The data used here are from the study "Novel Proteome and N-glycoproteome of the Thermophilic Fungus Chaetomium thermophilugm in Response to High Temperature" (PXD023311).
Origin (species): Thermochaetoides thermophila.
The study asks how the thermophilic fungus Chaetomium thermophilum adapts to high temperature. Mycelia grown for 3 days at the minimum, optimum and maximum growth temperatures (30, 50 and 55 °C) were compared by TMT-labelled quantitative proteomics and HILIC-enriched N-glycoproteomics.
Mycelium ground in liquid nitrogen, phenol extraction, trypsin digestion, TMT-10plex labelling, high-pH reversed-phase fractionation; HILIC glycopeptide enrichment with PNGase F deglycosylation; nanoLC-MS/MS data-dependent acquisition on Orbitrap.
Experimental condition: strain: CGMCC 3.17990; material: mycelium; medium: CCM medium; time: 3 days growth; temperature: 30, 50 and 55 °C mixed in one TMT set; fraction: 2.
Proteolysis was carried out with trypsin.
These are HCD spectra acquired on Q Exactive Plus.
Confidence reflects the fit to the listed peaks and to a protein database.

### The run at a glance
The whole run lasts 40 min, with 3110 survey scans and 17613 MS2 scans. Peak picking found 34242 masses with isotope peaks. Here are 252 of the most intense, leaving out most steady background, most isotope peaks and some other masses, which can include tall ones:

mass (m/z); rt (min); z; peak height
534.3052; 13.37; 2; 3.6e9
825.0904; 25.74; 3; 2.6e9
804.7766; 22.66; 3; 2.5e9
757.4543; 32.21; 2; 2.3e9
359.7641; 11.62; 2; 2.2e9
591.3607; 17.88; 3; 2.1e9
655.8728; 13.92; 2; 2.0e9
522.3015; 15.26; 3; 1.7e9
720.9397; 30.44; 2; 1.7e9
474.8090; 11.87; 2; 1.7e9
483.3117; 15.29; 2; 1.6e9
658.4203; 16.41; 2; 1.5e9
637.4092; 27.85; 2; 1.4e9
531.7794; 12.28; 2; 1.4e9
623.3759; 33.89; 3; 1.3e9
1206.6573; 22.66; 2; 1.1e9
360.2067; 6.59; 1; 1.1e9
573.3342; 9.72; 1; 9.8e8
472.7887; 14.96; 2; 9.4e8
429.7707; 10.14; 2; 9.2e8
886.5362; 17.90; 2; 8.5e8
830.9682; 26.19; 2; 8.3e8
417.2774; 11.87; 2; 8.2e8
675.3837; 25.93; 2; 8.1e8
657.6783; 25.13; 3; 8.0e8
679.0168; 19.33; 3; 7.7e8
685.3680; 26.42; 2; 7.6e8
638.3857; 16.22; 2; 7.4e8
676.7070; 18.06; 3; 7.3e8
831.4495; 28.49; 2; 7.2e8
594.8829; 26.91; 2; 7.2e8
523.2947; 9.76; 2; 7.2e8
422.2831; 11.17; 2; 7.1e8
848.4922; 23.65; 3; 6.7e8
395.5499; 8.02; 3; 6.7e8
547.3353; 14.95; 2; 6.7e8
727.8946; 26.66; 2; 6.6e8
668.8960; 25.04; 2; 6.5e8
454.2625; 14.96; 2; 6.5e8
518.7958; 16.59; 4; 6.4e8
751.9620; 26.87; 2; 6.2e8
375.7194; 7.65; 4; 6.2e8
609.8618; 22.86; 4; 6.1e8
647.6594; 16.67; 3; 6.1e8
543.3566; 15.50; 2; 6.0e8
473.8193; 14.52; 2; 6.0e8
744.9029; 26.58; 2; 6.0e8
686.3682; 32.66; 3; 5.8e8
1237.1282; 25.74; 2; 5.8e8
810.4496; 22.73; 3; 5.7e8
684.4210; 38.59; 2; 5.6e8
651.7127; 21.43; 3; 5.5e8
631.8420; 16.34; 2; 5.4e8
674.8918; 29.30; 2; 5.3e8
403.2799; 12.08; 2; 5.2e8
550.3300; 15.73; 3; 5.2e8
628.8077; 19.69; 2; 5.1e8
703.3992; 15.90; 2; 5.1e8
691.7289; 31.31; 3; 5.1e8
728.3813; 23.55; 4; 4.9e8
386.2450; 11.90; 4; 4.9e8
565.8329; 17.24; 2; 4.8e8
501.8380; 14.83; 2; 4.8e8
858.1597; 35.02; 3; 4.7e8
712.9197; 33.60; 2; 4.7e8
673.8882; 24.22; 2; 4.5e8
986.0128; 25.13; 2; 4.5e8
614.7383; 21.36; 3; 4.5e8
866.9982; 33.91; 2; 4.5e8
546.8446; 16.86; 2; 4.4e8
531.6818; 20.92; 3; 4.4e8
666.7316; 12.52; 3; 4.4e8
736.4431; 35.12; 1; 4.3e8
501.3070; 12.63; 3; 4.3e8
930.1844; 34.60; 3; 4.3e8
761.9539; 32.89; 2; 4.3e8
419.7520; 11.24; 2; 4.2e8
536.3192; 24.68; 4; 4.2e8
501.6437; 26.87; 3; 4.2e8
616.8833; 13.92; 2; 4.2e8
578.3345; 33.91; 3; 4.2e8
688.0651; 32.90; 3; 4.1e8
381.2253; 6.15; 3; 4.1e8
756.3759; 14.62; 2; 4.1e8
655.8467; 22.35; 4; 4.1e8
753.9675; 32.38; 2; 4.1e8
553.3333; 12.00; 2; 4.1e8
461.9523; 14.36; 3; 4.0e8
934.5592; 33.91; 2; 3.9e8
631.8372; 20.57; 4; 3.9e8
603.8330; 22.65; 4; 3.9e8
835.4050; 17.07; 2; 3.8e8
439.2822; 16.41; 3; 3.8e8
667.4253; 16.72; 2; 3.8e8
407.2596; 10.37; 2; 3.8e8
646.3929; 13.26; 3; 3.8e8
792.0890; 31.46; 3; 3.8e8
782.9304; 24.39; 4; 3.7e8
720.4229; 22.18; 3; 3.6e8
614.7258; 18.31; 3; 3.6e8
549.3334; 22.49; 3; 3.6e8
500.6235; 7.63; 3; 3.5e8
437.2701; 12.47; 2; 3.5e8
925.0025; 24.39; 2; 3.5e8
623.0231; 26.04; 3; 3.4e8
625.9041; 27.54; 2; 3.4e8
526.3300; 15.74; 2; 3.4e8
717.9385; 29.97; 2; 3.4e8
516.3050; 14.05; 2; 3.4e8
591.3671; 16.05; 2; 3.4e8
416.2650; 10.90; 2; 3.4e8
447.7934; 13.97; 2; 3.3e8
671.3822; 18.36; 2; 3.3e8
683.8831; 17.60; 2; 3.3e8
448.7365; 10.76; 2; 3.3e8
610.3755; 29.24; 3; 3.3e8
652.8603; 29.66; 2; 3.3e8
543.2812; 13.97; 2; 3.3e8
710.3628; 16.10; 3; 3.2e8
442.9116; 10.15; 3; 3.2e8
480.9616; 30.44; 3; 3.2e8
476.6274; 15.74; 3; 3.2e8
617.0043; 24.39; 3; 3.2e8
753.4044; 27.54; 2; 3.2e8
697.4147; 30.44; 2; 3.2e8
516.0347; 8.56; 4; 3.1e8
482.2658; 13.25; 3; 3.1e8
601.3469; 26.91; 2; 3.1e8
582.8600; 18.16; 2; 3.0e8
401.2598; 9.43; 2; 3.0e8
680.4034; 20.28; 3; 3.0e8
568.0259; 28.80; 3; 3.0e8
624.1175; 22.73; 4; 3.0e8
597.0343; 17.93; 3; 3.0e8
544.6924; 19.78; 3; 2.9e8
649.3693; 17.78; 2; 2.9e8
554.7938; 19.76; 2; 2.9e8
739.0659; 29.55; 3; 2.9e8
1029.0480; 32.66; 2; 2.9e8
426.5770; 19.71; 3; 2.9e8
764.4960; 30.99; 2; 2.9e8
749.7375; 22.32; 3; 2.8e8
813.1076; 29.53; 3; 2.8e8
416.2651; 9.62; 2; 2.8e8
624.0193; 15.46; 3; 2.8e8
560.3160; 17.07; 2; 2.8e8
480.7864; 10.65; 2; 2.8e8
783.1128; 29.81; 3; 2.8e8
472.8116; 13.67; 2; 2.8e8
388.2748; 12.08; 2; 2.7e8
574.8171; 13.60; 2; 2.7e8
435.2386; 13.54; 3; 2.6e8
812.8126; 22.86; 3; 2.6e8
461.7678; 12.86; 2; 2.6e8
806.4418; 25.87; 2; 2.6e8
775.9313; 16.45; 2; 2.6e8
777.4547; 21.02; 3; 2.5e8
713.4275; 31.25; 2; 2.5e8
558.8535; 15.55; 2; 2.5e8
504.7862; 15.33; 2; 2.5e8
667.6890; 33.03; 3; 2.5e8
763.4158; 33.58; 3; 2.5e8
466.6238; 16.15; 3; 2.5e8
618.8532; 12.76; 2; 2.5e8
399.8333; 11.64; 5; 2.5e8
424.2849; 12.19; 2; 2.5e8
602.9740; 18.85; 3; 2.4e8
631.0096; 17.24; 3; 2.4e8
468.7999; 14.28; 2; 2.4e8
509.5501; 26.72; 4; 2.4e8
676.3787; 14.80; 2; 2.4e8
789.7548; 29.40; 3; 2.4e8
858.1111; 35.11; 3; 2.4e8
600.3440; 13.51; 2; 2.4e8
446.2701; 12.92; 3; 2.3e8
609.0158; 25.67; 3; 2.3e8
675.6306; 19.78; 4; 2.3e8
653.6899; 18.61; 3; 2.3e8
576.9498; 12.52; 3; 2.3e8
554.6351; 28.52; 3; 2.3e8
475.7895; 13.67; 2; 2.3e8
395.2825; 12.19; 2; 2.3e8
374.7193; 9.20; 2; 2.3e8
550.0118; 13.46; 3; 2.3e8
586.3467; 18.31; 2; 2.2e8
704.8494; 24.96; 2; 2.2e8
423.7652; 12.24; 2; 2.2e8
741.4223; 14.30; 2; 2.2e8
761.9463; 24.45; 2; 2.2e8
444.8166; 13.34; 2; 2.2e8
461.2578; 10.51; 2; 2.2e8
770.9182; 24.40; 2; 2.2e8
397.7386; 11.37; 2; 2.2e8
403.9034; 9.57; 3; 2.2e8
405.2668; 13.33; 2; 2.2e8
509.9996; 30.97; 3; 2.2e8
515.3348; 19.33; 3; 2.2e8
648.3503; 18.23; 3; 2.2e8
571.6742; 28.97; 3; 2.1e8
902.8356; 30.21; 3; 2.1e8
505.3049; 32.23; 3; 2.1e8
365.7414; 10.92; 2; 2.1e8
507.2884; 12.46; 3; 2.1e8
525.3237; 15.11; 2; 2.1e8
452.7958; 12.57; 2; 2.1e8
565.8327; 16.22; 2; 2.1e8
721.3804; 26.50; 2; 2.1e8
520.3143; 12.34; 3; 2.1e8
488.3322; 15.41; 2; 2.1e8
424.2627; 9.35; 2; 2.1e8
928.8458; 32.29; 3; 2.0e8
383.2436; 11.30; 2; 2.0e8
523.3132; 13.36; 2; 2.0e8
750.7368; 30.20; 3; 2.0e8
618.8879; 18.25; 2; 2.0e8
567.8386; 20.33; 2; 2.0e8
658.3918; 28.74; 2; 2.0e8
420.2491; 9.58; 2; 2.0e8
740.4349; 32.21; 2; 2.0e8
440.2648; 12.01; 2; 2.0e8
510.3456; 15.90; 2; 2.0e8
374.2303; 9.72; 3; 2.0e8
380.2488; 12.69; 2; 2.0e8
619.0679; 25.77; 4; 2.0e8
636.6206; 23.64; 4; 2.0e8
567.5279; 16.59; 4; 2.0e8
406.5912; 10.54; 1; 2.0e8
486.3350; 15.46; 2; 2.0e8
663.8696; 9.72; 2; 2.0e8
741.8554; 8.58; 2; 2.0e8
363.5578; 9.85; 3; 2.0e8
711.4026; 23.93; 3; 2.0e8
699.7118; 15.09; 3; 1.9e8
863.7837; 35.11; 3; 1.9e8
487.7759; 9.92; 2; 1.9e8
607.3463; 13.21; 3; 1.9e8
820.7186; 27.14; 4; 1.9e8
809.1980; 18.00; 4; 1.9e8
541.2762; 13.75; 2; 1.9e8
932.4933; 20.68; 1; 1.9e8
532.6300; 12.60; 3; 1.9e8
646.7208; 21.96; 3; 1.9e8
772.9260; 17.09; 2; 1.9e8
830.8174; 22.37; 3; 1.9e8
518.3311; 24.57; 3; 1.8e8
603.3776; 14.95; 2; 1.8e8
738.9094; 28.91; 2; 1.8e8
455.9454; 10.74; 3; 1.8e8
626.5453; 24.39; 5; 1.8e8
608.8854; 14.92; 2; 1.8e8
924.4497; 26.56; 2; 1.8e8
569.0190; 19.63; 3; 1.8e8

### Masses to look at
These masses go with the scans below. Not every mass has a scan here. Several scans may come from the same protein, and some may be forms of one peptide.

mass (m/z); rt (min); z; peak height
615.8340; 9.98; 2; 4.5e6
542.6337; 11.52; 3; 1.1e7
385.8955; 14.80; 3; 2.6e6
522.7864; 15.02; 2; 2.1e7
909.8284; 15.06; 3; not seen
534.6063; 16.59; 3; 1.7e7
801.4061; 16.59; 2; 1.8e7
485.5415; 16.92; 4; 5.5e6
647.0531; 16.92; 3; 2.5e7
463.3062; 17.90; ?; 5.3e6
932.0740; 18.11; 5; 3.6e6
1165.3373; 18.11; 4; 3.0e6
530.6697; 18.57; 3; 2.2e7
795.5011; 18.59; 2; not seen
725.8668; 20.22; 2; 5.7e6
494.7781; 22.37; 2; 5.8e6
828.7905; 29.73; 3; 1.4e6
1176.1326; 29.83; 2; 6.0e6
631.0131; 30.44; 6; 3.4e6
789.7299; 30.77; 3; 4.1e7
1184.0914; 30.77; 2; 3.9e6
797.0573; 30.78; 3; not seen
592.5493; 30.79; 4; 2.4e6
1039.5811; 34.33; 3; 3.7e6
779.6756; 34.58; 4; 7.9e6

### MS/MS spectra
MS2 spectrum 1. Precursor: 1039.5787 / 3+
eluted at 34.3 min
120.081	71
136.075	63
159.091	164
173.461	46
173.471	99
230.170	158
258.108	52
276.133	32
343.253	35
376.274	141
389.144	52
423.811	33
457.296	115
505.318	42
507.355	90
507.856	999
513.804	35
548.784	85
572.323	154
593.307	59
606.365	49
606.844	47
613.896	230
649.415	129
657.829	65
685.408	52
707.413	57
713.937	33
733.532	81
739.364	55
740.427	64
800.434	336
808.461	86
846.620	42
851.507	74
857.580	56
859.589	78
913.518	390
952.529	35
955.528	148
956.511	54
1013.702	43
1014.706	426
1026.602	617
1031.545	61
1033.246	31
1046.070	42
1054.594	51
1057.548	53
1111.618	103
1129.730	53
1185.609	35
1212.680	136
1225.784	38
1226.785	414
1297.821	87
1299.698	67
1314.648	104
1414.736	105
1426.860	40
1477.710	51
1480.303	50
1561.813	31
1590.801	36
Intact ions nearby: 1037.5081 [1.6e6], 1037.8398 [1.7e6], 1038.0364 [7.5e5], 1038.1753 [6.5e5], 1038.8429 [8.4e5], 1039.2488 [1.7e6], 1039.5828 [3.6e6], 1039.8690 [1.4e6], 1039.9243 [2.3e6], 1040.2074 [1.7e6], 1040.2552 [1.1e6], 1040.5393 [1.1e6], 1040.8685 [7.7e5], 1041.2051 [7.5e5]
Suggested sequence: (+229.16)-LNDIDLIWSDFQEAPDPALK(+229.16)K(+229.16) at M+1, very strong, 99%
Source protein: 26S proteasome regulatory subunit RPN1 (CTHT_0033320, G0S5K9, Chaetomium thermophilum)
Fragment ions: 120.08 -> imm(F), 159.09 -> imm(W), 230.17 -> intact tag, 258.11 -> int(QE), 276.13 -> int(FQ), 343.25 -> b1, 376.27 -> y1, 389.14 -> int(WSD), 423.81 -> y3++, 457.30 -> b2, 507.86 -> y5++, 572.32 -> b3, 613.90 -> y7++, 649.42 -> y8++, 685.41 -> b4, 713.94 -> y9++, 733.53 -> y2, 800.43 -> b5, 846.62 -> y3, 851.51 -> y11++, 913.52 -> b6, 952.53 -> y13++, 1014.71 -> y5, 1026.60 -> b7, 1033.25 -> prec-H2O+++, 1129.73 -> y6, 1212.68 -> b8, 1226.79 -> y7, 1297.82 -> y8, 1414.74 -> b10, 1426.86 -> y9, 1561.81 -> b11

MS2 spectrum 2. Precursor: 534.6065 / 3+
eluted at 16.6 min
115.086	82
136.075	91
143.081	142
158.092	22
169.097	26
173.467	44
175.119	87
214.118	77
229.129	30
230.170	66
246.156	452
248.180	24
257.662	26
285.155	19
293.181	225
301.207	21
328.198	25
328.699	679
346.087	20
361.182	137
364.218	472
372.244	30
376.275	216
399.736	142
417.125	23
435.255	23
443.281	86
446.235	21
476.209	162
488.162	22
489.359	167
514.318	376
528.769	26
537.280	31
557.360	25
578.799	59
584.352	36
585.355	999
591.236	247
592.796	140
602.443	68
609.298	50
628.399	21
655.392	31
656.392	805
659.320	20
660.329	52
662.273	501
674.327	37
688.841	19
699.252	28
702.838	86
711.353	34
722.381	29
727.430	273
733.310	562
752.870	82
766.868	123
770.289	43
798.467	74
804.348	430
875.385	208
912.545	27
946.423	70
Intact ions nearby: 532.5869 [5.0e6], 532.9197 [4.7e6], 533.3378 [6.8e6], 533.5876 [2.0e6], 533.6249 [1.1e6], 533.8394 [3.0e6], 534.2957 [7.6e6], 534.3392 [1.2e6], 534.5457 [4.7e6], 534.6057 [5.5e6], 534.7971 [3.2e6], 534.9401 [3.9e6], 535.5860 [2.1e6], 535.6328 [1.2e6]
Suggested sequence: (+229.16)-AAAAAAAAAAADDDAR, very strong, 99%
Source protein: Putative transcription factor kapC (CTHT_0032650, G0S588, Chaetomium thermophilum)
Fragment ions: 115.09 -> int(AA-CO), 143.08 -> int(AA), 158.09 -> y1-NH3, 175.12 -> y1, 214.12 -> int(AAA), 229.13 -> y2-NH3, 230.17 -> intact tag, 246.16 -> y2, 285.16 -> int(AAAA), 301.21 -> b1, 346.09 -> int(DDD), 361.18 -> y3, 372.24 -> b2, 417.13 -> int(ADDD), 443.28 -> b3, 476.21 -> y4, 514.32 -> b4, 557.36 -> a5, 585.36 -> b5, 591.24 -> y5, 628.40 -> a6, 656.39 -> b6, 662.27 -> y6, 727.43 -> b7, 733.31 -> y7, 798.47 -> b8, 804.35 -> y8, 875.39 -> y9, 946.42 -> y10

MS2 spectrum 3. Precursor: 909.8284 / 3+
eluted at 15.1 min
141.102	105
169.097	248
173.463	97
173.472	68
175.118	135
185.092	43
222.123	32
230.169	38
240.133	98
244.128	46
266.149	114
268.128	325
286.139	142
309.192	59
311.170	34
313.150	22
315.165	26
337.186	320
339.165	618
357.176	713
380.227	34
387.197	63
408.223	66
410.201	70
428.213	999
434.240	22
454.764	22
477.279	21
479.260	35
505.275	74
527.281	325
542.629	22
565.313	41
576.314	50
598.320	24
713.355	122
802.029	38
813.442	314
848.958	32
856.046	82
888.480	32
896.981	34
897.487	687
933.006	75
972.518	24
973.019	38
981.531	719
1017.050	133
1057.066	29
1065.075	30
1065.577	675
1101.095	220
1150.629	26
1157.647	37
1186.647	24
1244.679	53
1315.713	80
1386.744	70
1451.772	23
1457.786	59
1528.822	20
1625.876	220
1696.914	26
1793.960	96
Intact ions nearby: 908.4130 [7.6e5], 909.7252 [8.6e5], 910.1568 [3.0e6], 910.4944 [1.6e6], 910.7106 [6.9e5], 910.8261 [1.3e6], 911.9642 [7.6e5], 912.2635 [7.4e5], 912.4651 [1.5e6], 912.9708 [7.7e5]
Suggested sequence: (+42.01)-AATAAVAPAPAPAPAAAASSK(+229.16)PTQPDR, very strong, 99%
Source protein: Nuclear segregation protein (Bfr1)-like protein (CTHT_0030150, G0S3P7, Chaetomium thermophilum)
Fragment ions: 141.10 -> int(AP-CO), 169.10 -> int(AP), 175.12 -> y1, 185.09 -> b2, 230.17 -> intact tag, 240.13 -> int(APA), 244.13 -> int(ATA), 266.15 -> int(PAP), 268.13 -> b3-H2O, 286.14 -> b3, 311.17 -> int(APAA), 315.17 -> int(ATAA), 337.19 -> int(APAP), 339.17 -> b4-H2O, 357.18 -> b4, 387.20 -> y3, 408.22 -> int(PAPAA), 410.20 -> b5-H2O, 428.21 -> b5, 434.24 -> int(PAPAP), 479.26 -> int(PAPAAA), 505.28 -> int(PAPAPA), 527.28 -> b6, 598.32 -> b7, 713.36 -> y6, 813.44 -> y14++, 848.96 -> y15++, 888.48 -> y16-H2O++, 897.49 -> y16++, 933.01 -> y17++, 972.52 -> y18-H2O++, 973.02 -> y18-NH3++, 981.53 -> y18++, 1017.05 -> y19++, 1057.07 -> y20-NH3++, 1065.58 -> y20++, 1101.10 -> y21++, 1150.63 -> y22++, 1157.65 -> y8, 1244.68 -> y9, 1315.71 -> y10, 1386.74 -> y11, 1457.79 -> y12, 1528.82 -> y13, 1625.88 -> y14, 1696.91 -> y15, 1793.96 -> y16

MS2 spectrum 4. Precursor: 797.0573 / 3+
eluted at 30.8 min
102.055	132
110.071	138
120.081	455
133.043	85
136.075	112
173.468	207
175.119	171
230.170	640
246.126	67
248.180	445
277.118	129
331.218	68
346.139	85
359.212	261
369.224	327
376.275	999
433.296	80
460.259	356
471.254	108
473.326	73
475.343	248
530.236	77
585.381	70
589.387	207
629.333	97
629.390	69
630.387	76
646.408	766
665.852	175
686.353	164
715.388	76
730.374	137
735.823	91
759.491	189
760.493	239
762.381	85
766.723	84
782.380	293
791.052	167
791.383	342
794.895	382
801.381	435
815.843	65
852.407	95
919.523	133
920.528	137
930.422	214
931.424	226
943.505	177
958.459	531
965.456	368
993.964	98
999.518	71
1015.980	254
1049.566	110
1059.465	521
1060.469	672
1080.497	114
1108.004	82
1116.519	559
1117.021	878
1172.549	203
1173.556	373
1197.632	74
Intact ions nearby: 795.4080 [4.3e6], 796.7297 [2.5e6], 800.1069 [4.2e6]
Suggested sequence: (+229.16)-ETPEDEEIFEC(+57.02)LGNVK(+229.16), carrying a sodium ion in place of a proton (+21.982 Da) at an undetermined site, strong, 90%
Source protein: 26S proteasome regulatory subunit RPN1 (CTHT_0033320, G0S5K9, Chaetomium thermophilum)
Fragment ions: 102.06 -> imm(E), 120.08 -> imm(F), 133.04 -> imm(C(cam)), 230.17 -> intact tag, 331.22 -> a1, 359.21 -> b1, 376.28 -> y1, 460.26 -> b2, 475.34 -> y2, 589.39 -> y3, 646.41 -> y4, 665.85 -> y9++, 686.35 -> b4, 730.37 -> y10++, 759.49 -> y5, 791.05 -> prec-H2O+++, 791.38 -> prec-NH3+++, 794.90 -> y11++, 801.38 -> b5, 852.41 -> y12++, 919.52 -> y6, 920.53 -> y6 isotope, 930.42 -> b6, 931.42 -> b6 isotope, 965.46 -> y14++, 1015.98 -> y15++, 1059.47 -> b7, 1060.47 -> b7 isotope, 1172.55 -> b8

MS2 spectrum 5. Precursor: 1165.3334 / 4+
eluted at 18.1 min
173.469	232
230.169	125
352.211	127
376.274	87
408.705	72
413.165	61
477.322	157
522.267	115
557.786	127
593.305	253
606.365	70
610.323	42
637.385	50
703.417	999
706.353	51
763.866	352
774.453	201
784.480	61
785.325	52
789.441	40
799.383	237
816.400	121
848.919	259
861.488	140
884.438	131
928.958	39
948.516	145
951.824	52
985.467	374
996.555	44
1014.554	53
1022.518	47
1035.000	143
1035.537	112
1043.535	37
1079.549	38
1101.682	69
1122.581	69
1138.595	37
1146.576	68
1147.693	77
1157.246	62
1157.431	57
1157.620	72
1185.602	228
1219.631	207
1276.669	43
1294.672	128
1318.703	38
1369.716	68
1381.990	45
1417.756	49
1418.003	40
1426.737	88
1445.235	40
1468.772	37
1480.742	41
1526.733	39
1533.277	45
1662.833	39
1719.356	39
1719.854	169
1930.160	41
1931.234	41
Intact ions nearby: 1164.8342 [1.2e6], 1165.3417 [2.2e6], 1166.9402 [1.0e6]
Suggested sequence: (+229.16)-RGEEDVQAAPEDAVASDVPLK(+229.16)SEPDTSANPSSSSAPETK(+229.16) at M+2, moderate, 80% / (+229.16)-RGEEDVQAAPEDAVASDVPLK(+229.16)SEPDTSAN(+0.98)PSSSSAPETK(+229.16) at M+1, very weak, 15%
Source protein: BAH domain-containing protein (CTHT_0057400, G0SCI9, Chaetomium thermophilum)
Fragment ions for the first candidate: 230.17 -> intact tag, 352.21 -> y4++, 376.27 -> y1, 408.71 -> b5++, 413.17 -> int(APED), 477.32 -> y2, 522.27 -> b7++, 557.79 -> b8++, 593.31 -> b9++, 606.37 -> y3, 610.32 -> y10++, 703.42 -> y4, 706.35 -> b11++, 763.87 -> b12++, 774.45 -> y5, 784.48 -> int(PLK(+229.16)SE), 799.38 -> b13++, 816.40 -> b5, 848.92 -> b14++, 861.49 -> y6, 884.44 -> b15++, 948.52 -> y7, 985.47 -> b17++, 1035.00 -> b18++, 1043.54 -> b7, 1122.58 -> y9, 1146.58 -> b29+++, 1185.60 -> b9, 1219.63 -> y10, 1294.67 -> y21++, 1318.70 -> b21++, 1426.74 -> b23++, 1445.24 -> y24++, 1480.74 -> y25++, 1526.73 -> b12, 1719.36 -> b29++, 1719.85 -> b29++ isotope

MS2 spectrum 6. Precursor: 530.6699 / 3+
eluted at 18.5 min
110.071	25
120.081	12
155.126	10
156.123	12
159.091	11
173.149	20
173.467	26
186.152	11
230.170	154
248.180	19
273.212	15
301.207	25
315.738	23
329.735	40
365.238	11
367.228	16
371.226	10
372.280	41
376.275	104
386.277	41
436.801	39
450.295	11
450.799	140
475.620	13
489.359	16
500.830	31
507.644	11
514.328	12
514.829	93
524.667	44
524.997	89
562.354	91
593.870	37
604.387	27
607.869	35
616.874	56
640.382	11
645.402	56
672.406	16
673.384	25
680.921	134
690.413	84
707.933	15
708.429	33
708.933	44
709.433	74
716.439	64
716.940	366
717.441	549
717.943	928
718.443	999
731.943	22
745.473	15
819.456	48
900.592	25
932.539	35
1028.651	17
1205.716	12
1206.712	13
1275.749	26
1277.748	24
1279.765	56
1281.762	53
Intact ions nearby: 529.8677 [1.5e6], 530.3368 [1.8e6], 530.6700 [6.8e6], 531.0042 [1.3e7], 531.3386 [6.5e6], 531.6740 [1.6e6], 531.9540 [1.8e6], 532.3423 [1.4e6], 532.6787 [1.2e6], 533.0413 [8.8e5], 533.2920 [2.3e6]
Suggested sequence: (+229.16)-AK(+229.16)LEQWK(+229.16), very strong, 99%
Source protein: Nuclear segregation protein (Bfr1)-like protein (CTHT_0030150, G0S3P7, Chaetomium thermophilum)
Fragment ions: 159.09 -> imm(W), 230.17 -> intact tag, 273.21 -> a1, 301.21 -> b1, 329.74 -> b2++, 376.28 -> y1, 386.28 -> b3++, 450.80 -> b4++, 514.83 -> b5++, 524.67 -> prec-H2O+++, 525.00 -> prec-NH3+++, 562.35 -> y2, 607.87 -> b6++, 645.40 -> y6++, 672.41 -> y3-H2O, 673.38 -> y3-NH3, 690.41 -> y3, 819.46 -> y4, 900.59 -> b4, 932.54 -> y5, 1028.65 -> b5

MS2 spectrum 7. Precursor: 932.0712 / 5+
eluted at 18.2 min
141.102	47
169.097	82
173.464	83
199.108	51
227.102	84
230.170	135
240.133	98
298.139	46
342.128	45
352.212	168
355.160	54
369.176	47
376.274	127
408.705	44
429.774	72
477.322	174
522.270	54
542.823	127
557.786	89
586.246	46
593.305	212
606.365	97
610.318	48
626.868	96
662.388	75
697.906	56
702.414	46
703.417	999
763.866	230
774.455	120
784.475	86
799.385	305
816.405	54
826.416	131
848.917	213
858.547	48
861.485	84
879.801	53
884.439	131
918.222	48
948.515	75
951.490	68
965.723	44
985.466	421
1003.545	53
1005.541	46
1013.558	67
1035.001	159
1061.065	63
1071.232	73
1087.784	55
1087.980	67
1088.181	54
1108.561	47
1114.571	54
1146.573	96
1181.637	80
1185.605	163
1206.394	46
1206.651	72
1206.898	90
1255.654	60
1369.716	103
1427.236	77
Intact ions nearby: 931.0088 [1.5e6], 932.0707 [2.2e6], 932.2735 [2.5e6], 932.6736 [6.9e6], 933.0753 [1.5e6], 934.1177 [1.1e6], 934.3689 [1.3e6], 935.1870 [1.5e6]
Suggested sequence: (+229.16)-RGEEDVQAAPEDAVASDVPLK(+229.16)SEPDTSANPSSSSAPETK(+229.16), very strong, 99%
Source protein: BAH domain-containing protein (CTHT_0057400, G0SCI9, Chaetomium thermophilum)
Fragment ions: 141.10 -> int(AP-CO), 169.10 -> int(AP), 199.11 -> int(PE-CO), 227.10 -> int(PE), 230.17 -> intact tag, 240.13 -> int(AAP), 298.14 -> int(APE), 342.13 -> int(PED), 352.21 -> y4++, 369.18 -> int(AAPE), 376.27 -> y1, 408.71 -> b5++, 477.32 -> y2, 522.27 -> b7++, 557.79 -> b8++, 586.25 -> int(PDTSAN), 593.31 -> b9++, 606.37 -> y3, 610.32 -> y10++, 703.42 -> y4, 763.87 -> b12++, 774.46 -> y5, 784.48 -> int(PLK(+229.16)SE), 799.39 -> b13++, 816.41 -> b5, 848.92 -> b14++, 861.49 -> y6, 884.44 -> b15++, 948.52 -> y7, 951.49 -> b23+++, 985.47 -> b17++, 1035.00 -> b18++, 1108.56 -> b28+++, 1114.57 -> b8, 1146.57 -> b29+++, 1185.61 -> b9

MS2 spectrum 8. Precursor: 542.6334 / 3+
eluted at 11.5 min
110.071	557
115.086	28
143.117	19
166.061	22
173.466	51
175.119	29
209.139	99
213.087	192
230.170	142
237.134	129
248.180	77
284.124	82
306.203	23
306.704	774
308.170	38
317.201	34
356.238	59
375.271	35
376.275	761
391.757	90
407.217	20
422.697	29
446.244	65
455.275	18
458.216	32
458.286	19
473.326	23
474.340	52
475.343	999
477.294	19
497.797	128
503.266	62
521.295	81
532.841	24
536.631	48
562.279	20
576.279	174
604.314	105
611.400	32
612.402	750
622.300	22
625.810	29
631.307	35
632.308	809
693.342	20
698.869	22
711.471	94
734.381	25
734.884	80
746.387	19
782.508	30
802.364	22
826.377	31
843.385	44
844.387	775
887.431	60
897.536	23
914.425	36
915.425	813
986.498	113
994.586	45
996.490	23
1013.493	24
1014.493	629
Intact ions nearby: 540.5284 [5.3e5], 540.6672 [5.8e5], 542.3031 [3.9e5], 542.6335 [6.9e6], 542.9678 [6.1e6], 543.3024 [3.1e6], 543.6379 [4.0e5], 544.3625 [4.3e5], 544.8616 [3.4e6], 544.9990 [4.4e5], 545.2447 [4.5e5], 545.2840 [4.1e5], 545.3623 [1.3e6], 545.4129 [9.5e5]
Suggested sequence: (+229.16)-SEGEPDAVHVK(+229.16), very strong, 99%
Source protein: BAH domain-containing protein (CTHT_0057400, G0SCI9, Chaetomium thermophilum)
Fragment ions: 110.07 -> imm(H), 209.14 -> int(VH-CO), 213.09 -> int(PD), 230.17 -> intact tag, 237.13 -> int(VH), 284.12 -> int(GEP), 306.70 -> y3++, 308.17 -> int(AVH), 317.20 -> b1, 356.24 -> y4++, 376.28 -> y1, 391.76 -> y5++, 446.24 -> b2, 475.34 -> y2, 497.80 -> y7++, 503.27 -> b3, 536.63 -> prec-H2O+++, 576.28 -> b9++, 604.31 -> a4, 612.40 -> y3, 625.81 -> b10++, 632.31 -> b4, 711.47 -> y4, 782.51 -> y5, 826.38 -> b6-H2O, 844.39 -> b6, 887.43 -> a7, 897.54 -> y6, 915.43 -> b7, 986.50 -> a8, 994.59 -> y7, 996.49 -> b8-H2O, 1014.49 -> b8

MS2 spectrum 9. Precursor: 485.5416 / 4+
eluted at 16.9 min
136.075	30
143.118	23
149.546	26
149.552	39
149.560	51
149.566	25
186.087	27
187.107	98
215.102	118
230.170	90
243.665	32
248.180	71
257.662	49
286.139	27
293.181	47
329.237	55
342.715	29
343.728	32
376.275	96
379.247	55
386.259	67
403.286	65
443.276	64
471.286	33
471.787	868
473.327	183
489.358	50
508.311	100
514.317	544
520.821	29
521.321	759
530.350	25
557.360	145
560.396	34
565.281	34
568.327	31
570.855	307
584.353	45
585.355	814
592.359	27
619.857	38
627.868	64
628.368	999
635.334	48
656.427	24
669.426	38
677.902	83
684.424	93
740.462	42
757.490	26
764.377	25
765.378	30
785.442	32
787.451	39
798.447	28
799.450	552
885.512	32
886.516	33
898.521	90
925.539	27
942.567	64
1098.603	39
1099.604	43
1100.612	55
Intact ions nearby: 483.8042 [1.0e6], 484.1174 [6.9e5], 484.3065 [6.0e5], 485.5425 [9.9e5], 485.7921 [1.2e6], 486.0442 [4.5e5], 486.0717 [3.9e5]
Suggested sequence: (+229.16)-VGQAVDVVGQAGRPK(+229.16), very strong, 99%
Source protein: 26S proteasome regulatory subunit RPN1 (CTHT_0033320, G0S5K9, Chaetomium thermophilum)
Fragment ions: 186.09 -> int(GQ), 187.11 -> int(VD-CO), 215.10 -> int(VD), 230.17 -> intact tag, 286.14 -> int(AVD), 329.24 -> b1, 343.73 -> y4++, 376.28 -> y1, 379.25 -> y5++, 386.26 -> b2, 443.28 -> y6++, 471.79 -> y7++, 473.33 -> y2, 514.32 -> b3, 521.32 -> y8++, 557.36 -> a4, 568.33 -> b4-NH3, 570.86 -> y9++, 585.36 -> b4, 619.86 -> y10-NH3++, 628.37 -> y10++, 656.43 -> a5, 669.43 -> y4-NH3, 677.90 -> y11++, 684.42 -> b5, 740.46 -> y5-NH3, 757.49 -> y5, 799.45 -> b6, 898.52 -> b7, 925.54 -> y7-NH3, 942.57 -> y7

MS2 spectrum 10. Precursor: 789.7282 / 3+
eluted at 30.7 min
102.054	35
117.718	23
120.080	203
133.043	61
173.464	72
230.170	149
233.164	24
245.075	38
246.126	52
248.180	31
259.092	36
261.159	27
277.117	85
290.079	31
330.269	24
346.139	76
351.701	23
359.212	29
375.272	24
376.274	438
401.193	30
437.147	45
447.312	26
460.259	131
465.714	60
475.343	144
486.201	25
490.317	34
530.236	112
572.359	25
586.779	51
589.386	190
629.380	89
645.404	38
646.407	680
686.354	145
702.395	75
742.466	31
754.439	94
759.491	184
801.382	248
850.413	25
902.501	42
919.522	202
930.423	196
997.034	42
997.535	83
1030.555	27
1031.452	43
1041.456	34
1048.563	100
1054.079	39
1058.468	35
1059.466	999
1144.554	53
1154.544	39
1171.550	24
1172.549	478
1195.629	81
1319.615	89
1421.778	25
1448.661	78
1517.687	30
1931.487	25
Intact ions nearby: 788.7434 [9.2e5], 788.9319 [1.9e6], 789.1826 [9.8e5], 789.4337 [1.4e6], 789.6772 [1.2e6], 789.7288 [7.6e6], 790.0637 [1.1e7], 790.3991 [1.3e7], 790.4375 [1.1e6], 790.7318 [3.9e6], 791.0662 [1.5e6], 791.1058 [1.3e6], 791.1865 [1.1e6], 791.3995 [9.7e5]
Compared with scan 4, the neutral mass is about 21.99 Da lighter. Recurring here: that scan's b7, b8, y1, y2, y3, y4, y5 and y6.
Suggested sequence: (+229.16)-ETPEDEEIFEC(+57.02)LGNVK(+229.16), very strong, 99%
Source protein: 26S proteasome regulatory subunit RPN1 (CTHT_0033320, G0S5K9, Chaetomium thermophilum)
Fragment ions: 102.05 -> imm(E), 120.08 -> imm(F), 133.04 -> imm(C(cam)), 230.17 -> intact tag, 233.16 -> int(IF-CO), 245.08 -> int(ED), 259.09 -> int(EE), 261.16 -> int(IF), 277.12 -> int(FE), 290.08 -> int(EC(+57.02)), 359.21 -> b1, 376.27 -> y1, 437.15 -> int(FEC(+57.02)), 460.26 -> b2, 475.34 -> y2, 572.36 -> y3-NH3, 589.39 -> y3, 629.38 -> y4-NH3, 646.41 -> y4, 686.35 -> b4, 742.47 -> y5-NH3, 759.49 -> y5, 801.38 -> b5, 902.50 -> y6-NH3, 919.52 -> y6, 930.42 -> b6, 1030.56 -> y7-H2O, 1041.46 -> b7-H2O, 1048.56 -> y7, 1059.47 -> b7, 1144.55 -> a8, 1154.54 -> b8-H2O, 1172.55 -> b8, 1195.63 -> y8, 1319.62 -> b9, 1448.66 -> b10

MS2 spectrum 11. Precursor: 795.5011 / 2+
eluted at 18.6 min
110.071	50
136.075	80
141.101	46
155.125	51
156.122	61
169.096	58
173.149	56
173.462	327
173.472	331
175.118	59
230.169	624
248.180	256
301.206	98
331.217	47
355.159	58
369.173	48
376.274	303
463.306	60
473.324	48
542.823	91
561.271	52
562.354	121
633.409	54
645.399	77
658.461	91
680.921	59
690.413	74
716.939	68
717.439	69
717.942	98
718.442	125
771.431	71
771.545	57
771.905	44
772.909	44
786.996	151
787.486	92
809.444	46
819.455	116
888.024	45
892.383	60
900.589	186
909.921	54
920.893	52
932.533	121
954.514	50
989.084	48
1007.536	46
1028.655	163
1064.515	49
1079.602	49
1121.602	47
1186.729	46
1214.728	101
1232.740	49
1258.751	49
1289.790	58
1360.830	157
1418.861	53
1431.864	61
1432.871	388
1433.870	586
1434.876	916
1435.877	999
Same neutral mass as scan 6, at another charge and at about the same time. Shared peaks include scan 6's b4, b5, y1, y2, y3, y4, y5 and y6++.
Suggested sequence: (+229.16)-AK(+229.16)LEQWK(+229.16), very strong, 99%
Source protein: Nuclear segregation protein (Bfr1)-like protein (CTHT_0030150, G0S3P7, Chaetomium thermophilum)
Fragment ions: 230.17 -> intact tag, 301.21 -> b1, 376.27 -> y1, 562.35 -> y2, 645.40 -> y6++, 658.46 -> b2, 690.41 -> y3, 771.55 -> b3, 787.00 -> prec-NH3++, 819.46 -> y4, 900.59 -> b4, 932.53 -> y5, 1028.66 -> b5, 1186.73 -> a6, 1214.73 -> b6, 1289.79 -> y6

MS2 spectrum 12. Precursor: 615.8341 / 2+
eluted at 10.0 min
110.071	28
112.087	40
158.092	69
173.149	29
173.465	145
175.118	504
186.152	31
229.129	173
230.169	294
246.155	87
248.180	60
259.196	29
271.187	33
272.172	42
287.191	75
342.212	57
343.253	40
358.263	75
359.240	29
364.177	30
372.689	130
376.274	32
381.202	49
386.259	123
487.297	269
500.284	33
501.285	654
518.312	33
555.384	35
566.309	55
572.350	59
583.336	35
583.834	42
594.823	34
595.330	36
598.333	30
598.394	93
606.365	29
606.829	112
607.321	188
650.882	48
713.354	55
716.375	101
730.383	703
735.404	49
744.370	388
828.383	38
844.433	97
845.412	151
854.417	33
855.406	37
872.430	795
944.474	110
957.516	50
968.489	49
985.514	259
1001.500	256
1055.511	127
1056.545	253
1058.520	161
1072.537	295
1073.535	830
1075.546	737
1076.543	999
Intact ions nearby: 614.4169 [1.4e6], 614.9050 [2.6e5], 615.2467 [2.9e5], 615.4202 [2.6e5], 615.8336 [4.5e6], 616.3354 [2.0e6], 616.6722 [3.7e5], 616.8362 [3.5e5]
Suggested sequence: (+229.16)-GVDNEQIAR, very strong, 99%
Source protein: tRNA wybutosine-synthesizing protein 4 (CTHT_0005830, G0RY89, Chaetomium thermophilum)
Fragment ions: 112.09 -> imm(R-NH3), 158.09 -> y1-NH3, 175.12 -> y1, 229.13 -> y2-NH3, 230.17 -> intact tag, 246.16 -> y2, 259.20 -> a1, 287.19 -> b1, 342.21 -> y3-NH3, 358.26 -> a2, 359.24 -> y3, 386.26 -> b2, 487.30 -> y4, 501.29 -> b3, 598.33 -> y5-H2O, 606.83 -> prec-H2O++, 607.32 -> prec-NH3++, 713.35 -> y6-NH3, 716.38 -> a5, 730.38 -> y6, 744.37 -> b5, 828.38 -> y7-NH3, 844.43 -> a6, 845.41 -> y7, 854.42 -> b6-H2O, 855.41 -> b6-NH3, 872.43 -> b6, 944.47 -> y8, 957.52 -> a7, 968.49 -> b7-NH3, 985.51 -> b7, 1056.55 -> b8

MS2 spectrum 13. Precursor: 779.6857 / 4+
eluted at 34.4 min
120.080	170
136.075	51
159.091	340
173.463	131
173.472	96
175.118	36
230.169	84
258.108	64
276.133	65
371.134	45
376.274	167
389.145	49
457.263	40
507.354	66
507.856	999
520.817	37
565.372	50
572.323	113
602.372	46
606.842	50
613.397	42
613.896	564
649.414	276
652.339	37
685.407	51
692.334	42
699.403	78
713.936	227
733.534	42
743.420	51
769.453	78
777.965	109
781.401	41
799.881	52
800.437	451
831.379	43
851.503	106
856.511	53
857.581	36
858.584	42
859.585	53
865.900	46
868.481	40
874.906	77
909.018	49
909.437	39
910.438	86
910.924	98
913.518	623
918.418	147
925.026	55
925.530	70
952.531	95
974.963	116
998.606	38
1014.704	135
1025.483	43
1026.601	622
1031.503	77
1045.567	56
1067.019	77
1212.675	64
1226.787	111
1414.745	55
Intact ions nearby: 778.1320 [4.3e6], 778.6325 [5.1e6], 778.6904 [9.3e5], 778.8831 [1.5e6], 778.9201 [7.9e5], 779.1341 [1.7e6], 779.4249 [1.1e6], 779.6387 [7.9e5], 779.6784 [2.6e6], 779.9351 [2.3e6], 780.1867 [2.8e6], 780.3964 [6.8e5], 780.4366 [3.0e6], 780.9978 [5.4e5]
Suggested sequence: (+229.16)-LNDIDLIWSDFQEAPDPALK(+229.16)K(+229.16), very strong, 99%
Source protein: 26S proteasome regulatory subunit RPN1 (CTHT_0033320, G0S5K9, Chaetomium thermophilum)
Fragment ions: 120.08 -> imm(F), 159.09 -> imm(W), 230.17 -> intact tag, 258.11 -> int(QE), 276.13 -> int(FQ), 371.13 -> int(WSD-H2O), 376.27 -> y1, 389.15 -> int(WSD), 507.86 -> y5++, 565.37 -> y6++, 572.32 -> b3, 613.90 -> y7++, 649.41 -> y8++, 685.41 -> b4, 713.94 -> y9++, 733.53 -> y2, 769.45 -> y10-NH3++, 777.97 -> y10++, 800.44 -> b5, 851.50 -> y11++, 909.02 -> y12++, 913.52 -> b6, 952.53 -> y13++, 998.61 -> a7, 1014.70 -> y5, 1026.60 -> b7, 1045.57 -> y14++, 1212.68 -> b8, 1226.79 -> y7, 1414.75 -> b10

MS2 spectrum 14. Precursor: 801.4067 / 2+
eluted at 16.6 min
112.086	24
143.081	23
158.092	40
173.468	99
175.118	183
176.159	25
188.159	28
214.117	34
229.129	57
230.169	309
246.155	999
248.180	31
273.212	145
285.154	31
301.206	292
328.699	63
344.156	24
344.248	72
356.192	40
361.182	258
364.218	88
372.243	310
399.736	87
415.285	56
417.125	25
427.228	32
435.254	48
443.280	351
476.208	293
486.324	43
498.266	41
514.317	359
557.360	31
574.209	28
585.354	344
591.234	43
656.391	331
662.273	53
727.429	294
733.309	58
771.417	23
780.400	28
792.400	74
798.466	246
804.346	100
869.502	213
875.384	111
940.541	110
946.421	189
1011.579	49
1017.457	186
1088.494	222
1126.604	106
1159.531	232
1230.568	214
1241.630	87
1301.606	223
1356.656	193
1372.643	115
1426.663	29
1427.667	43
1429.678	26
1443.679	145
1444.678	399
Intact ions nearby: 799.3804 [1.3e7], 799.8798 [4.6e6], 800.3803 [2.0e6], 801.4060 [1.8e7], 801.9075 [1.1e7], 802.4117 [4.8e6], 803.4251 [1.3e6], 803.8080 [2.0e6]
Same neutral mass as scan 2, in a different charge state and at about the same time. Shared peaks include that scan's y3, y4, y5, y6, y7, y8, y9 and y10.
Suggested sequence: (+229.16)-AAAAAAAAAAADDDAR, very strong, 99%
Source protein: Putative transcription factor kapC (CTHT_0032650, G0S588, Chaetomium thermophilum)
Fragment ions: 112.09 -> imm(R-NH3), 143.08 -> int(AA), 158.09 -> y1-NH3, 175.12 -> y1, 214.12 -> int(AAA), 229.13 -> y2-NH3, 230.17 -> intact tag, 246.16 -> y2, 273.21 -> a1, 285.15 -> int(AAAA), 301.21 -> b1, 344.16 -> y3-NH3, 344.25 -> a2, 361.18 -> y3, 372.24 -> b2, 415.29 -> a3, 417.13 -> int(ADDD), 443.28 -> b3, 476.21 -> y4, 486.32 -> a4, 514.32 -> b4, 557.36 -> a5, 574.21 -> y5-NH3, 585.35 -> b5, 591.23 -> y5, 656.39 -> b6, 662.27 -> y6, 727.43 -> b7, 733.31 -> y7, 792.40 -> prec-H2O++, 798.47 -> b8, 804.35 -> y8, 869.50 -> b9, 875.38 -> y9, 940.54 -> b10, 946.42 -> y10, 1011.58 -> b11, 1017.46 -> y11, 1088.49 -> y12, 1126.60 -> b12, 1159.53 -> y13, 1230.57 -> y14, 1241.63 -> b13, 1301.61 -> y15, 1356.66 -> b14

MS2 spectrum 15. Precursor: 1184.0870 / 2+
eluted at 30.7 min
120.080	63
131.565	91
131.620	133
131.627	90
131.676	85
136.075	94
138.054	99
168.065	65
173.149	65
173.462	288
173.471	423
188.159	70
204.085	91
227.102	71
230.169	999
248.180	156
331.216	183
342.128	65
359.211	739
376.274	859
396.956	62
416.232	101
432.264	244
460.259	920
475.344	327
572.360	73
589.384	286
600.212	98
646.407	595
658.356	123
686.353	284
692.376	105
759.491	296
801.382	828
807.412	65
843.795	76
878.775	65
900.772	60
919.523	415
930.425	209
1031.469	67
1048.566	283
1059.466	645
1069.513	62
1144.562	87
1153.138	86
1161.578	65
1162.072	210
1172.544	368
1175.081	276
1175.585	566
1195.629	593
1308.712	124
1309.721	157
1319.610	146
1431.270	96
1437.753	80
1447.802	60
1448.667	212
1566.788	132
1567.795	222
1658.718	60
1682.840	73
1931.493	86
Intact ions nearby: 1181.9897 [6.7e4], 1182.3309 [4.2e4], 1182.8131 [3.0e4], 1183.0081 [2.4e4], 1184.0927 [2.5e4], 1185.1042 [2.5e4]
Same neutral mass as scan 10, in a different charge state and at about the same time. Shared peaks include that scan's y1, y2, y3, y4, y5, y6, y7 and y8.
Suggested sequence: (+229.16)-ETPEDEEIFEC(+57.02)LGNVK(+229.16), very strong, 99%
Source protein: 26S proteasome regulatory subunit RPN1 (CTHT_0033320, G0S5K9, Chaetomium thermophilum)
Fragment ions: 120.08 -> imm(F), 227.10 -> int(PE), 230.17 -> intact tag, 331.22 -> a1, 342.13 -> int(PED), 359.21 -> b1, 376.27 -> y1, 432.26 -> a2, 460.26 -> b2, 475.34 -> y2, 572.36 -> y3-NH3, 589.38 -> y3, 600.21 -> int(PEDEE), 646.41 -> y4, 658.36 -> a4, 686.35 -> b4, 759.49 -> y5, 801.38 -> b5, 919.52 -> y6, 930.43 -> b6, 1031.47 -> a7, 1048.57 -> y7, 1059.47 -> b7, 1172.54 -> b8, 1175.08 -> prec-H2O++, 1175.59 -> prec-NH3++, 1195.63 -> y8, 1308.71 -> y9, 1309.72 -> y9 isotope, 1319.61 -> b9, 1437.75 -> y10, 1448.67 -> b10, 1566.79 -> y11, 1567.80 -> y11 isotope

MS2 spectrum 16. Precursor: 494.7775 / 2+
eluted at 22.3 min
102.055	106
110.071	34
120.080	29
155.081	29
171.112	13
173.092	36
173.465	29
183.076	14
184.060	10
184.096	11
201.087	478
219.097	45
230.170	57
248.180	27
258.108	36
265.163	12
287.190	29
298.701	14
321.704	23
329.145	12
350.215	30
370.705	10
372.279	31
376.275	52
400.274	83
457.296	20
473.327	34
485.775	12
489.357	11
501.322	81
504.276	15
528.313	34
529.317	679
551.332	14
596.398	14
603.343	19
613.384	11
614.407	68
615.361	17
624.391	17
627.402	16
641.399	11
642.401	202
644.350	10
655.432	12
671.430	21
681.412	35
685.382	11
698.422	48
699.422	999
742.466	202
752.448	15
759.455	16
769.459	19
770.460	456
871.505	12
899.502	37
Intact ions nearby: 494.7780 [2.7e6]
Suggested sequence: (+229.16)-GLEIGAEA, very strong, 99%
Source protein: Protein farnesyltransferase/geranylgeranyltransferase type-1 subunit alpha (CTHT_0065490, G0SG91, Chaetomium thermophilum)
Fragment ions: 102.06 -> imm(E), 171.11 -> int(IG), 201.09 -> y2-H2O, 219.10 -> y2, 230.17 -> intact tag, 258.11 -> int(GAE), 287.19 -> b1, 329.15 -> y4-H2O, 372.28 -> a2, 400.27 -> b2, 485.78 -> prec-H2O++, 501.32 -> a3, 529.32 -> b3, 614.41 -> a4, 624.39 -> b4-H2O, 642.40 -> b4, 671.43 -> a5, 681.41 -> b5-H2O, 699.42 -> b5, 742.47 -> a6, 752.45 -> b6-H2O, 770.46 -> b6, 871.51 -> a7, 899.50 -> b7

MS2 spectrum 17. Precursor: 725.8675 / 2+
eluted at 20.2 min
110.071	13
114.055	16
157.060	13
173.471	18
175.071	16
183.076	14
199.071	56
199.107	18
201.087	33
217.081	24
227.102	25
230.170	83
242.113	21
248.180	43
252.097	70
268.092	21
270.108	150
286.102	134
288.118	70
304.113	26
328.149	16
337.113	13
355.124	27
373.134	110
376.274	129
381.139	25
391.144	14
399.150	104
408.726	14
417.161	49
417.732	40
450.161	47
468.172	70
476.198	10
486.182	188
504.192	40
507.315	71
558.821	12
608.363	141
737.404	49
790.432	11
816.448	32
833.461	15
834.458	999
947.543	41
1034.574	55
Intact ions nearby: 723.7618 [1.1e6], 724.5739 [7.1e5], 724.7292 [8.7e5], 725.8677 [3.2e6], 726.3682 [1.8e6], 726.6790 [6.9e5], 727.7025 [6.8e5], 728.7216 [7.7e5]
Suggested sequence: (+42.01)-ASSESLPETMK(+229.16), very strong, 99%
Source protein: Dehydrogenase-like protein (CTHT_0027390, G0S745, Chaetomium thermophilum)
Fragment ions: 114.06 -> b1, 157.06 -> int(SS-H2O), 175.07 -> int(SS), 183.08 -> b2-H2O, 199.07 -> int(SE-H2O), 199.11 -> int(PE-CO), 201.09 -> b2, 217.08 -> int(SE), 227.10 -> int(PE), 230.17 -> intact tag, 270.11 -> b3-H2O, 286.10 -> int(SSE-H2O), 288.12 -> b3, 304.11 -> int(SSE), 328.15 -> int(PET), 376.27 -> y1, 391.14 -> int(SSES), 399.15 -> b4-H2O, 408.73 -> y5-H2O++, 417.16 -> b4, 417.73 -> y5++, 476.20 -> a5, 486.18 -> b5-H2O, 504.19 -> b5, 507.32 -> y2, 608.36 -> y3, 737.40 -> y4, 816.45 -> y5-H2O, 834.46 -> y5, 947.54 -> y6, 1034.57 -> y7

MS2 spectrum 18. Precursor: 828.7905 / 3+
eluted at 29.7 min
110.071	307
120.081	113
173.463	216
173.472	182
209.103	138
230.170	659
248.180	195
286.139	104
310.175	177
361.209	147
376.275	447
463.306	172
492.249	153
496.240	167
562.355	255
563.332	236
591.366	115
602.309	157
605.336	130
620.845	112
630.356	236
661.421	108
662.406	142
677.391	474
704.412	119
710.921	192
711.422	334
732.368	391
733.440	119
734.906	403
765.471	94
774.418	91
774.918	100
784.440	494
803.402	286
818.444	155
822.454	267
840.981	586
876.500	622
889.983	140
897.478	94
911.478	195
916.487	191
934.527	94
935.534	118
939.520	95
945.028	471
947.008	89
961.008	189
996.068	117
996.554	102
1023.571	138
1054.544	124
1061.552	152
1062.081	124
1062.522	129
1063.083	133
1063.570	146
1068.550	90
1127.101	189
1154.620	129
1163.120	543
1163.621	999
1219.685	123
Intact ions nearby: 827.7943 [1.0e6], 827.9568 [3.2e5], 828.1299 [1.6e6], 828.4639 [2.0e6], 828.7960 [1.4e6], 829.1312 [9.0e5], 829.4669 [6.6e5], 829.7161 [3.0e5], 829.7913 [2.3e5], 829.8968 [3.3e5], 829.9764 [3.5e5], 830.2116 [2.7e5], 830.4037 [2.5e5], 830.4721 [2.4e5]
Suggested sequence: (+229.16)-MMLVNQ(+0.98)DK(+229.16)ESWVWK(+229.16) at M+2, moderate, 70% / (+229.16)-MMLVNQDK(+229.16)ESWVWK(+229.16) at M+3, very weak, 15%
Source protein: 26S proteasome regulatory subunit RPN1 (CTHT_0033320, G0S5K9, Chaetomium thermophilum)
Fragment ions for the first candidate: 230.17 -> intact tag, 361.21 -> b1, 376.28 -> y1, 492.25 -> b2, 562.36 -> y2, 605.34 -> b3, 661.42 -> y3, 704.41 -> b4, 710.92 -> y7++, 711.42 -> y7++ isotope, 774.92 -> b9++, 818.44 -> b5, 822.45 -> prec-NH3+++, 889.98 -> y10++, 911.48 -> b11++, 934.53 -> y5, 935.53 -> y5 isotope, 939.52 -> y11++, 961.01 -> b12++, 996.07 -> y12++, 1062.52 -> b7, 1063.57 -> y6

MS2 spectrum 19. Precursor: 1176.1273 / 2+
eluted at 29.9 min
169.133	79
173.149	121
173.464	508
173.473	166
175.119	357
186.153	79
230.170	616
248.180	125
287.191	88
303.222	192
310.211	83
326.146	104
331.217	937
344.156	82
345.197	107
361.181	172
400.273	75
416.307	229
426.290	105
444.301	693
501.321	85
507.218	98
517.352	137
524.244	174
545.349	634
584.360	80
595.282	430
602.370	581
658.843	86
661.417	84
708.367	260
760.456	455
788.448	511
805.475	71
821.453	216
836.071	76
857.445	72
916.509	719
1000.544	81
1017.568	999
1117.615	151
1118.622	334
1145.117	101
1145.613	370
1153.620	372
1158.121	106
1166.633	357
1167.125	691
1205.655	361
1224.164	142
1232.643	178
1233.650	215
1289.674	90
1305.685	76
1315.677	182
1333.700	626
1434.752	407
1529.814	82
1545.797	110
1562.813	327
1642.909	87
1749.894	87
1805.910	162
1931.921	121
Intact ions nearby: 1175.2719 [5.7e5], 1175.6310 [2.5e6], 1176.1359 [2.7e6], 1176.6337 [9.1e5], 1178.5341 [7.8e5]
Suggested sequence: (+229.16)-TITGWQTQSTPVLLAYGER at M+1, very strong, 99%
Source protein: 26S proteasome regulatory subunit RPN1 (CTHT_0033320, G0S5K9, Chaetomium thermophilum)
Fragment ions: 175.12 -> y1, 230.17 -> intact tag, 303.22 -> a1, 310.21 -> int(PVL), 331.22 -> b1, 344.16 -> y3-NH3, 361.18 -> y3, 416.31 -> a2, 426.29 -> b2-H2O, 444.30 -> b2, 507.22 -> y4-NH3, 517.35 -> a3, 524.24 -> y4, 545.35 -> b3, 584.36 -> b4-H2O, 595.28 -> y5, 602.37 -> b4, 658.84 -> y12-NH3++, 708.37 -> y6, 760.46 -> a5, 788.45 -> b5, 821.45 -> y7, 916.51 -> b6, 1117.62 -> a8, 1118.62 -> y10, 1145.61 -> b8, 1166.63 -> prec-H2O++, 1167.13 -> prec-NH3++, 1205.66 -> y11, 1232.64 -> b9, 1233.65 -> b9 isotope, 1315.68 -> b10-H2O, 1333.70 -> b10, 1434.75 -> y13, 1529.81 -> b12, 1545.80 -> y14-NH3, 1562.81 -> y14, 1642.91 -> b13, 1805.91 -> y16

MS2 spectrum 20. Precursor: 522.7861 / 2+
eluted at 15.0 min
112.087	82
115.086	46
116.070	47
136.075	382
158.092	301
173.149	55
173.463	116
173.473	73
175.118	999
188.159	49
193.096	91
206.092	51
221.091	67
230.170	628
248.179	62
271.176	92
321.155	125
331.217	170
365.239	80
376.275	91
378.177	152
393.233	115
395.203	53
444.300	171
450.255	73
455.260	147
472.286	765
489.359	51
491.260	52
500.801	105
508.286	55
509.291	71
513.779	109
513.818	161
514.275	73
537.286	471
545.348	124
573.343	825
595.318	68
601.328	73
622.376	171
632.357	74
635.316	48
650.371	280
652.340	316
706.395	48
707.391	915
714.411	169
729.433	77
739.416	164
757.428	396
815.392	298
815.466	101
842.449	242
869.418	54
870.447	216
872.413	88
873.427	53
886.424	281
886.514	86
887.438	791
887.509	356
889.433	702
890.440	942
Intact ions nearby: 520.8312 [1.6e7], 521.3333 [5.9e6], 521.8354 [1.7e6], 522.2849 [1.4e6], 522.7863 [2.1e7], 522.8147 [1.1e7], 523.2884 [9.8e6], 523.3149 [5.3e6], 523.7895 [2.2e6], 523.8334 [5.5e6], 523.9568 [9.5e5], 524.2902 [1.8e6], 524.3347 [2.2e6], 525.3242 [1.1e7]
Suggested sequence: (+229.16)-YGSIGYR, very strong, 99%
Source protein: Phenylalanine--tRNA ligase alpha subunit (CTHT_0027130, G0S6W7, Chaetomium thermophilum)
Fragment ions: 112.09 -> imm(R-NH3), 136.08 -> imm(Y), 158.09 -> y1-NH3, 175.12 -> y1, 230.17 -> intact tag, 321.16 -> y2-NH3, 365.24 -> a1, 378.18 -> y3-NH3, 393.23 -> b1, 395.20 -> y3, 450.26 -> b2, 491.26 -> y4-NH3, 508.29 -> y4, 509.29 -> a3, 513.78 -> prec-H2O++, 514.28 -> prec-NH3++, 537.29 -> b3, 595.32 -> y5, 622.38 -> a4, 632.36 -> b4-H2O, 635.32 -> y6-NH3, 650.37 -> b4, 652.34 -> y6, 707.39 -> b5, 870.45 -> b6

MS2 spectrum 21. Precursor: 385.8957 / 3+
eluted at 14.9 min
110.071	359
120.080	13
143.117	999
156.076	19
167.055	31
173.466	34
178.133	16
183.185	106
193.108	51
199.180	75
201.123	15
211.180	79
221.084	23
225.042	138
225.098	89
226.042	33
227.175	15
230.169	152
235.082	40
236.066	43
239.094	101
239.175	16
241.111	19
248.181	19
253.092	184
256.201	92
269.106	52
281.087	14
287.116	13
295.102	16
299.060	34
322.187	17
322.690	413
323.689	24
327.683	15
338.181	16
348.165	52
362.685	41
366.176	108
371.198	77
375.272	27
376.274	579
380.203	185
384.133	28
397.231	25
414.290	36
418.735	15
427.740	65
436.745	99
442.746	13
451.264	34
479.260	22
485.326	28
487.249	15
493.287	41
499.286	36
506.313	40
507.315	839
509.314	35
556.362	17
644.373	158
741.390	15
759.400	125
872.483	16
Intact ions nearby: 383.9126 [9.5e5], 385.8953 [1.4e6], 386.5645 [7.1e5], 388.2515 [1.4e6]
Suggested sequence: unassigned

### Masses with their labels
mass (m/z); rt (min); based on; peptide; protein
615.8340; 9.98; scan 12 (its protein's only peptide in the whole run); (+229.16)-GVDNEQIAR; tRNA wybutosine-synthesizing protein 4 (G0RY89) (rests on one peptide)
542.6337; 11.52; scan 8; (+229.16)-SEGEPDAVHVK(+229.16); BAH domain-containing protein (G0SCI9)
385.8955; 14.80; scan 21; unknown; -
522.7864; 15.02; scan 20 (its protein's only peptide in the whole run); (+229.16)-YGSIGYR; Phenylalanine--tRNA ligase alpha subunit (G0S6W7) (rests on one peptide)
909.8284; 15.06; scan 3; (+42.01)-AATAAVAPAPAPAPAAAASSK(+229.16)PTQPDR; Nuclear segregation protein (Bfr1)-like protein (G0S3P7)
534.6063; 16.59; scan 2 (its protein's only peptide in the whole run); (+229.16)-AAAAAAAAAAADDDAR; Putative transcription factor kapC (G0S588) (rests on one peptide)
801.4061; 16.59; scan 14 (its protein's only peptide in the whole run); (+229.16)-AAAAAAAAAAADDDAR; Putative transcription factor kapC (G0S588) (rests on one peptide)
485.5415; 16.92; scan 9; (+229.16)-VGQAVDVVGQAGRPK(+229.16); 26S proteasome regulatory subunit RPN1 (G0S5K9)
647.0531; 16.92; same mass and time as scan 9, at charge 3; (+229.16)-VGQAVDVVGQAGRPK(+229.16); 26S proteasome regulatory subunit RPN1 (G0S5K9)
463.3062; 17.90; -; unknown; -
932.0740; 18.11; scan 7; (+229.16)-RGEEDVQAAPEDAVASDVPLK(+229.16)SEPDTSANPSSSSAPETK(+229.16); BAH domain-containing protein (G0SCI9)
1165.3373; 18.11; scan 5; (+229.16)-RGEEDVQAAPEDAVASDVPLK(+229.16)SEPDTSANPSSSSAPETK(+229.16) at M+2 (uncertain); BAH domain-containing protein (G0SCI9)
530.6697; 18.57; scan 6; (+229.16)-AK(+229.16)LEQWK(+229.16); Nuclear segregation protein (Bfr1)-like protein (G0S3P7)
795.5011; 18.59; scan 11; (+229.16)-AK(+229.16)LEQWK(+229.16); Nuclear segregation protein (Bfr1)-like protein (G0S3P7)
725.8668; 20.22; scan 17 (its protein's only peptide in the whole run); (+42.01)-ASSESLPETMK(+229.16); Dehydrogenase-like protein (G0S745) (rests on one peptide)
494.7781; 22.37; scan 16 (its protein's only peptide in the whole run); (+229.16)-GLEIGAEA; Protein farnesyltransferase/geranylgeranyltransferase type-1 subunit alpha (G0SG91) (rests on one peptide)
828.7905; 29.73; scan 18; (+229.16)-MMLVNQ(+0.98)DK(+229.16)ESWVWK(+229.16) at M+2 (uncertain); 26S proteasome regulatory subunit RPN1 (G0S5K9)
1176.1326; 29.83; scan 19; (+229.16)-TITGWQTQSTPVLLAYGER at M+1; 26S proteasome regulatory subunit RPN1 (G0S5K9)
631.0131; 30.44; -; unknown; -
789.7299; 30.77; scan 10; (+229.16)-ETPEDEEIFEC(+57.02)LGNVK(+229.16); 26S proteasome regulatory subunit RPN1 (G0S5K9)
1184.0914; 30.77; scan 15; (+229.16)-ETPEDEEIFEC(+57.02)LGNVK(+229.16); 26S proteasome regulatory subunit RPN1 (G0S5K9)
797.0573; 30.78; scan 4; (+229.16)-ETPEDEEIFEC(+57.02)LGNVK(+229.16) and a sodium ion in place of a proton (+21.982 Da), position not fixed by the fragments; 26S proteasome regulatory subunit RPN1 (G0S5K9)
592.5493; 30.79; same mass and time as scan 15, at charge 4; (+229.16)-ETPEDEEIFEC(+57.02)LGNVK(+229.16); 26S proteasome regulatory subunit RPN1 (G0S5K9)
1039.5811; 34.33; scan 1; (+229.16)-LNDIDLIWSDFQEAPDPALK(+229.16)K(+229.16) at M+1; 26S proteasome regulatory subunit RPN1 (G0S5K9)
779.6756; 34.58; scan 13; (+229.16)-LNDIDLIWSDFQEAPDPALK(+229.16)K(+229.16); 26S proteasome regulatory subunit RPN1 (G0S5K9)

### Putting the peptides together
- Scans 1, 4, 9, 10, 13, 15, 18 and 19: 5 peptides of 26S proteasome regulatory subunit RPN1 (CTHT_0033320, G0S5K9, Chaetomium thermophilum). These scans cover residues 277-297, 315-330, 394-407 and 838-871 of its 902 residues.
- Scans 3, 6 and 11: 2 peptides of Nuclear segregation protein (Bfr1)-like protein (CTHT_0030150, G0S3P7, Chaetomium thermophilum). These scans cover residues 2-28 and 422-428 of its 506 residues.
- Scans 5, 7 and 8: 2 peptides of BAH domain-containing protein (CTHT_0057400, G0SCI9, Chaetomium thermophilum). These scans cover residues 324-334 and 343-381 of its 645 residues.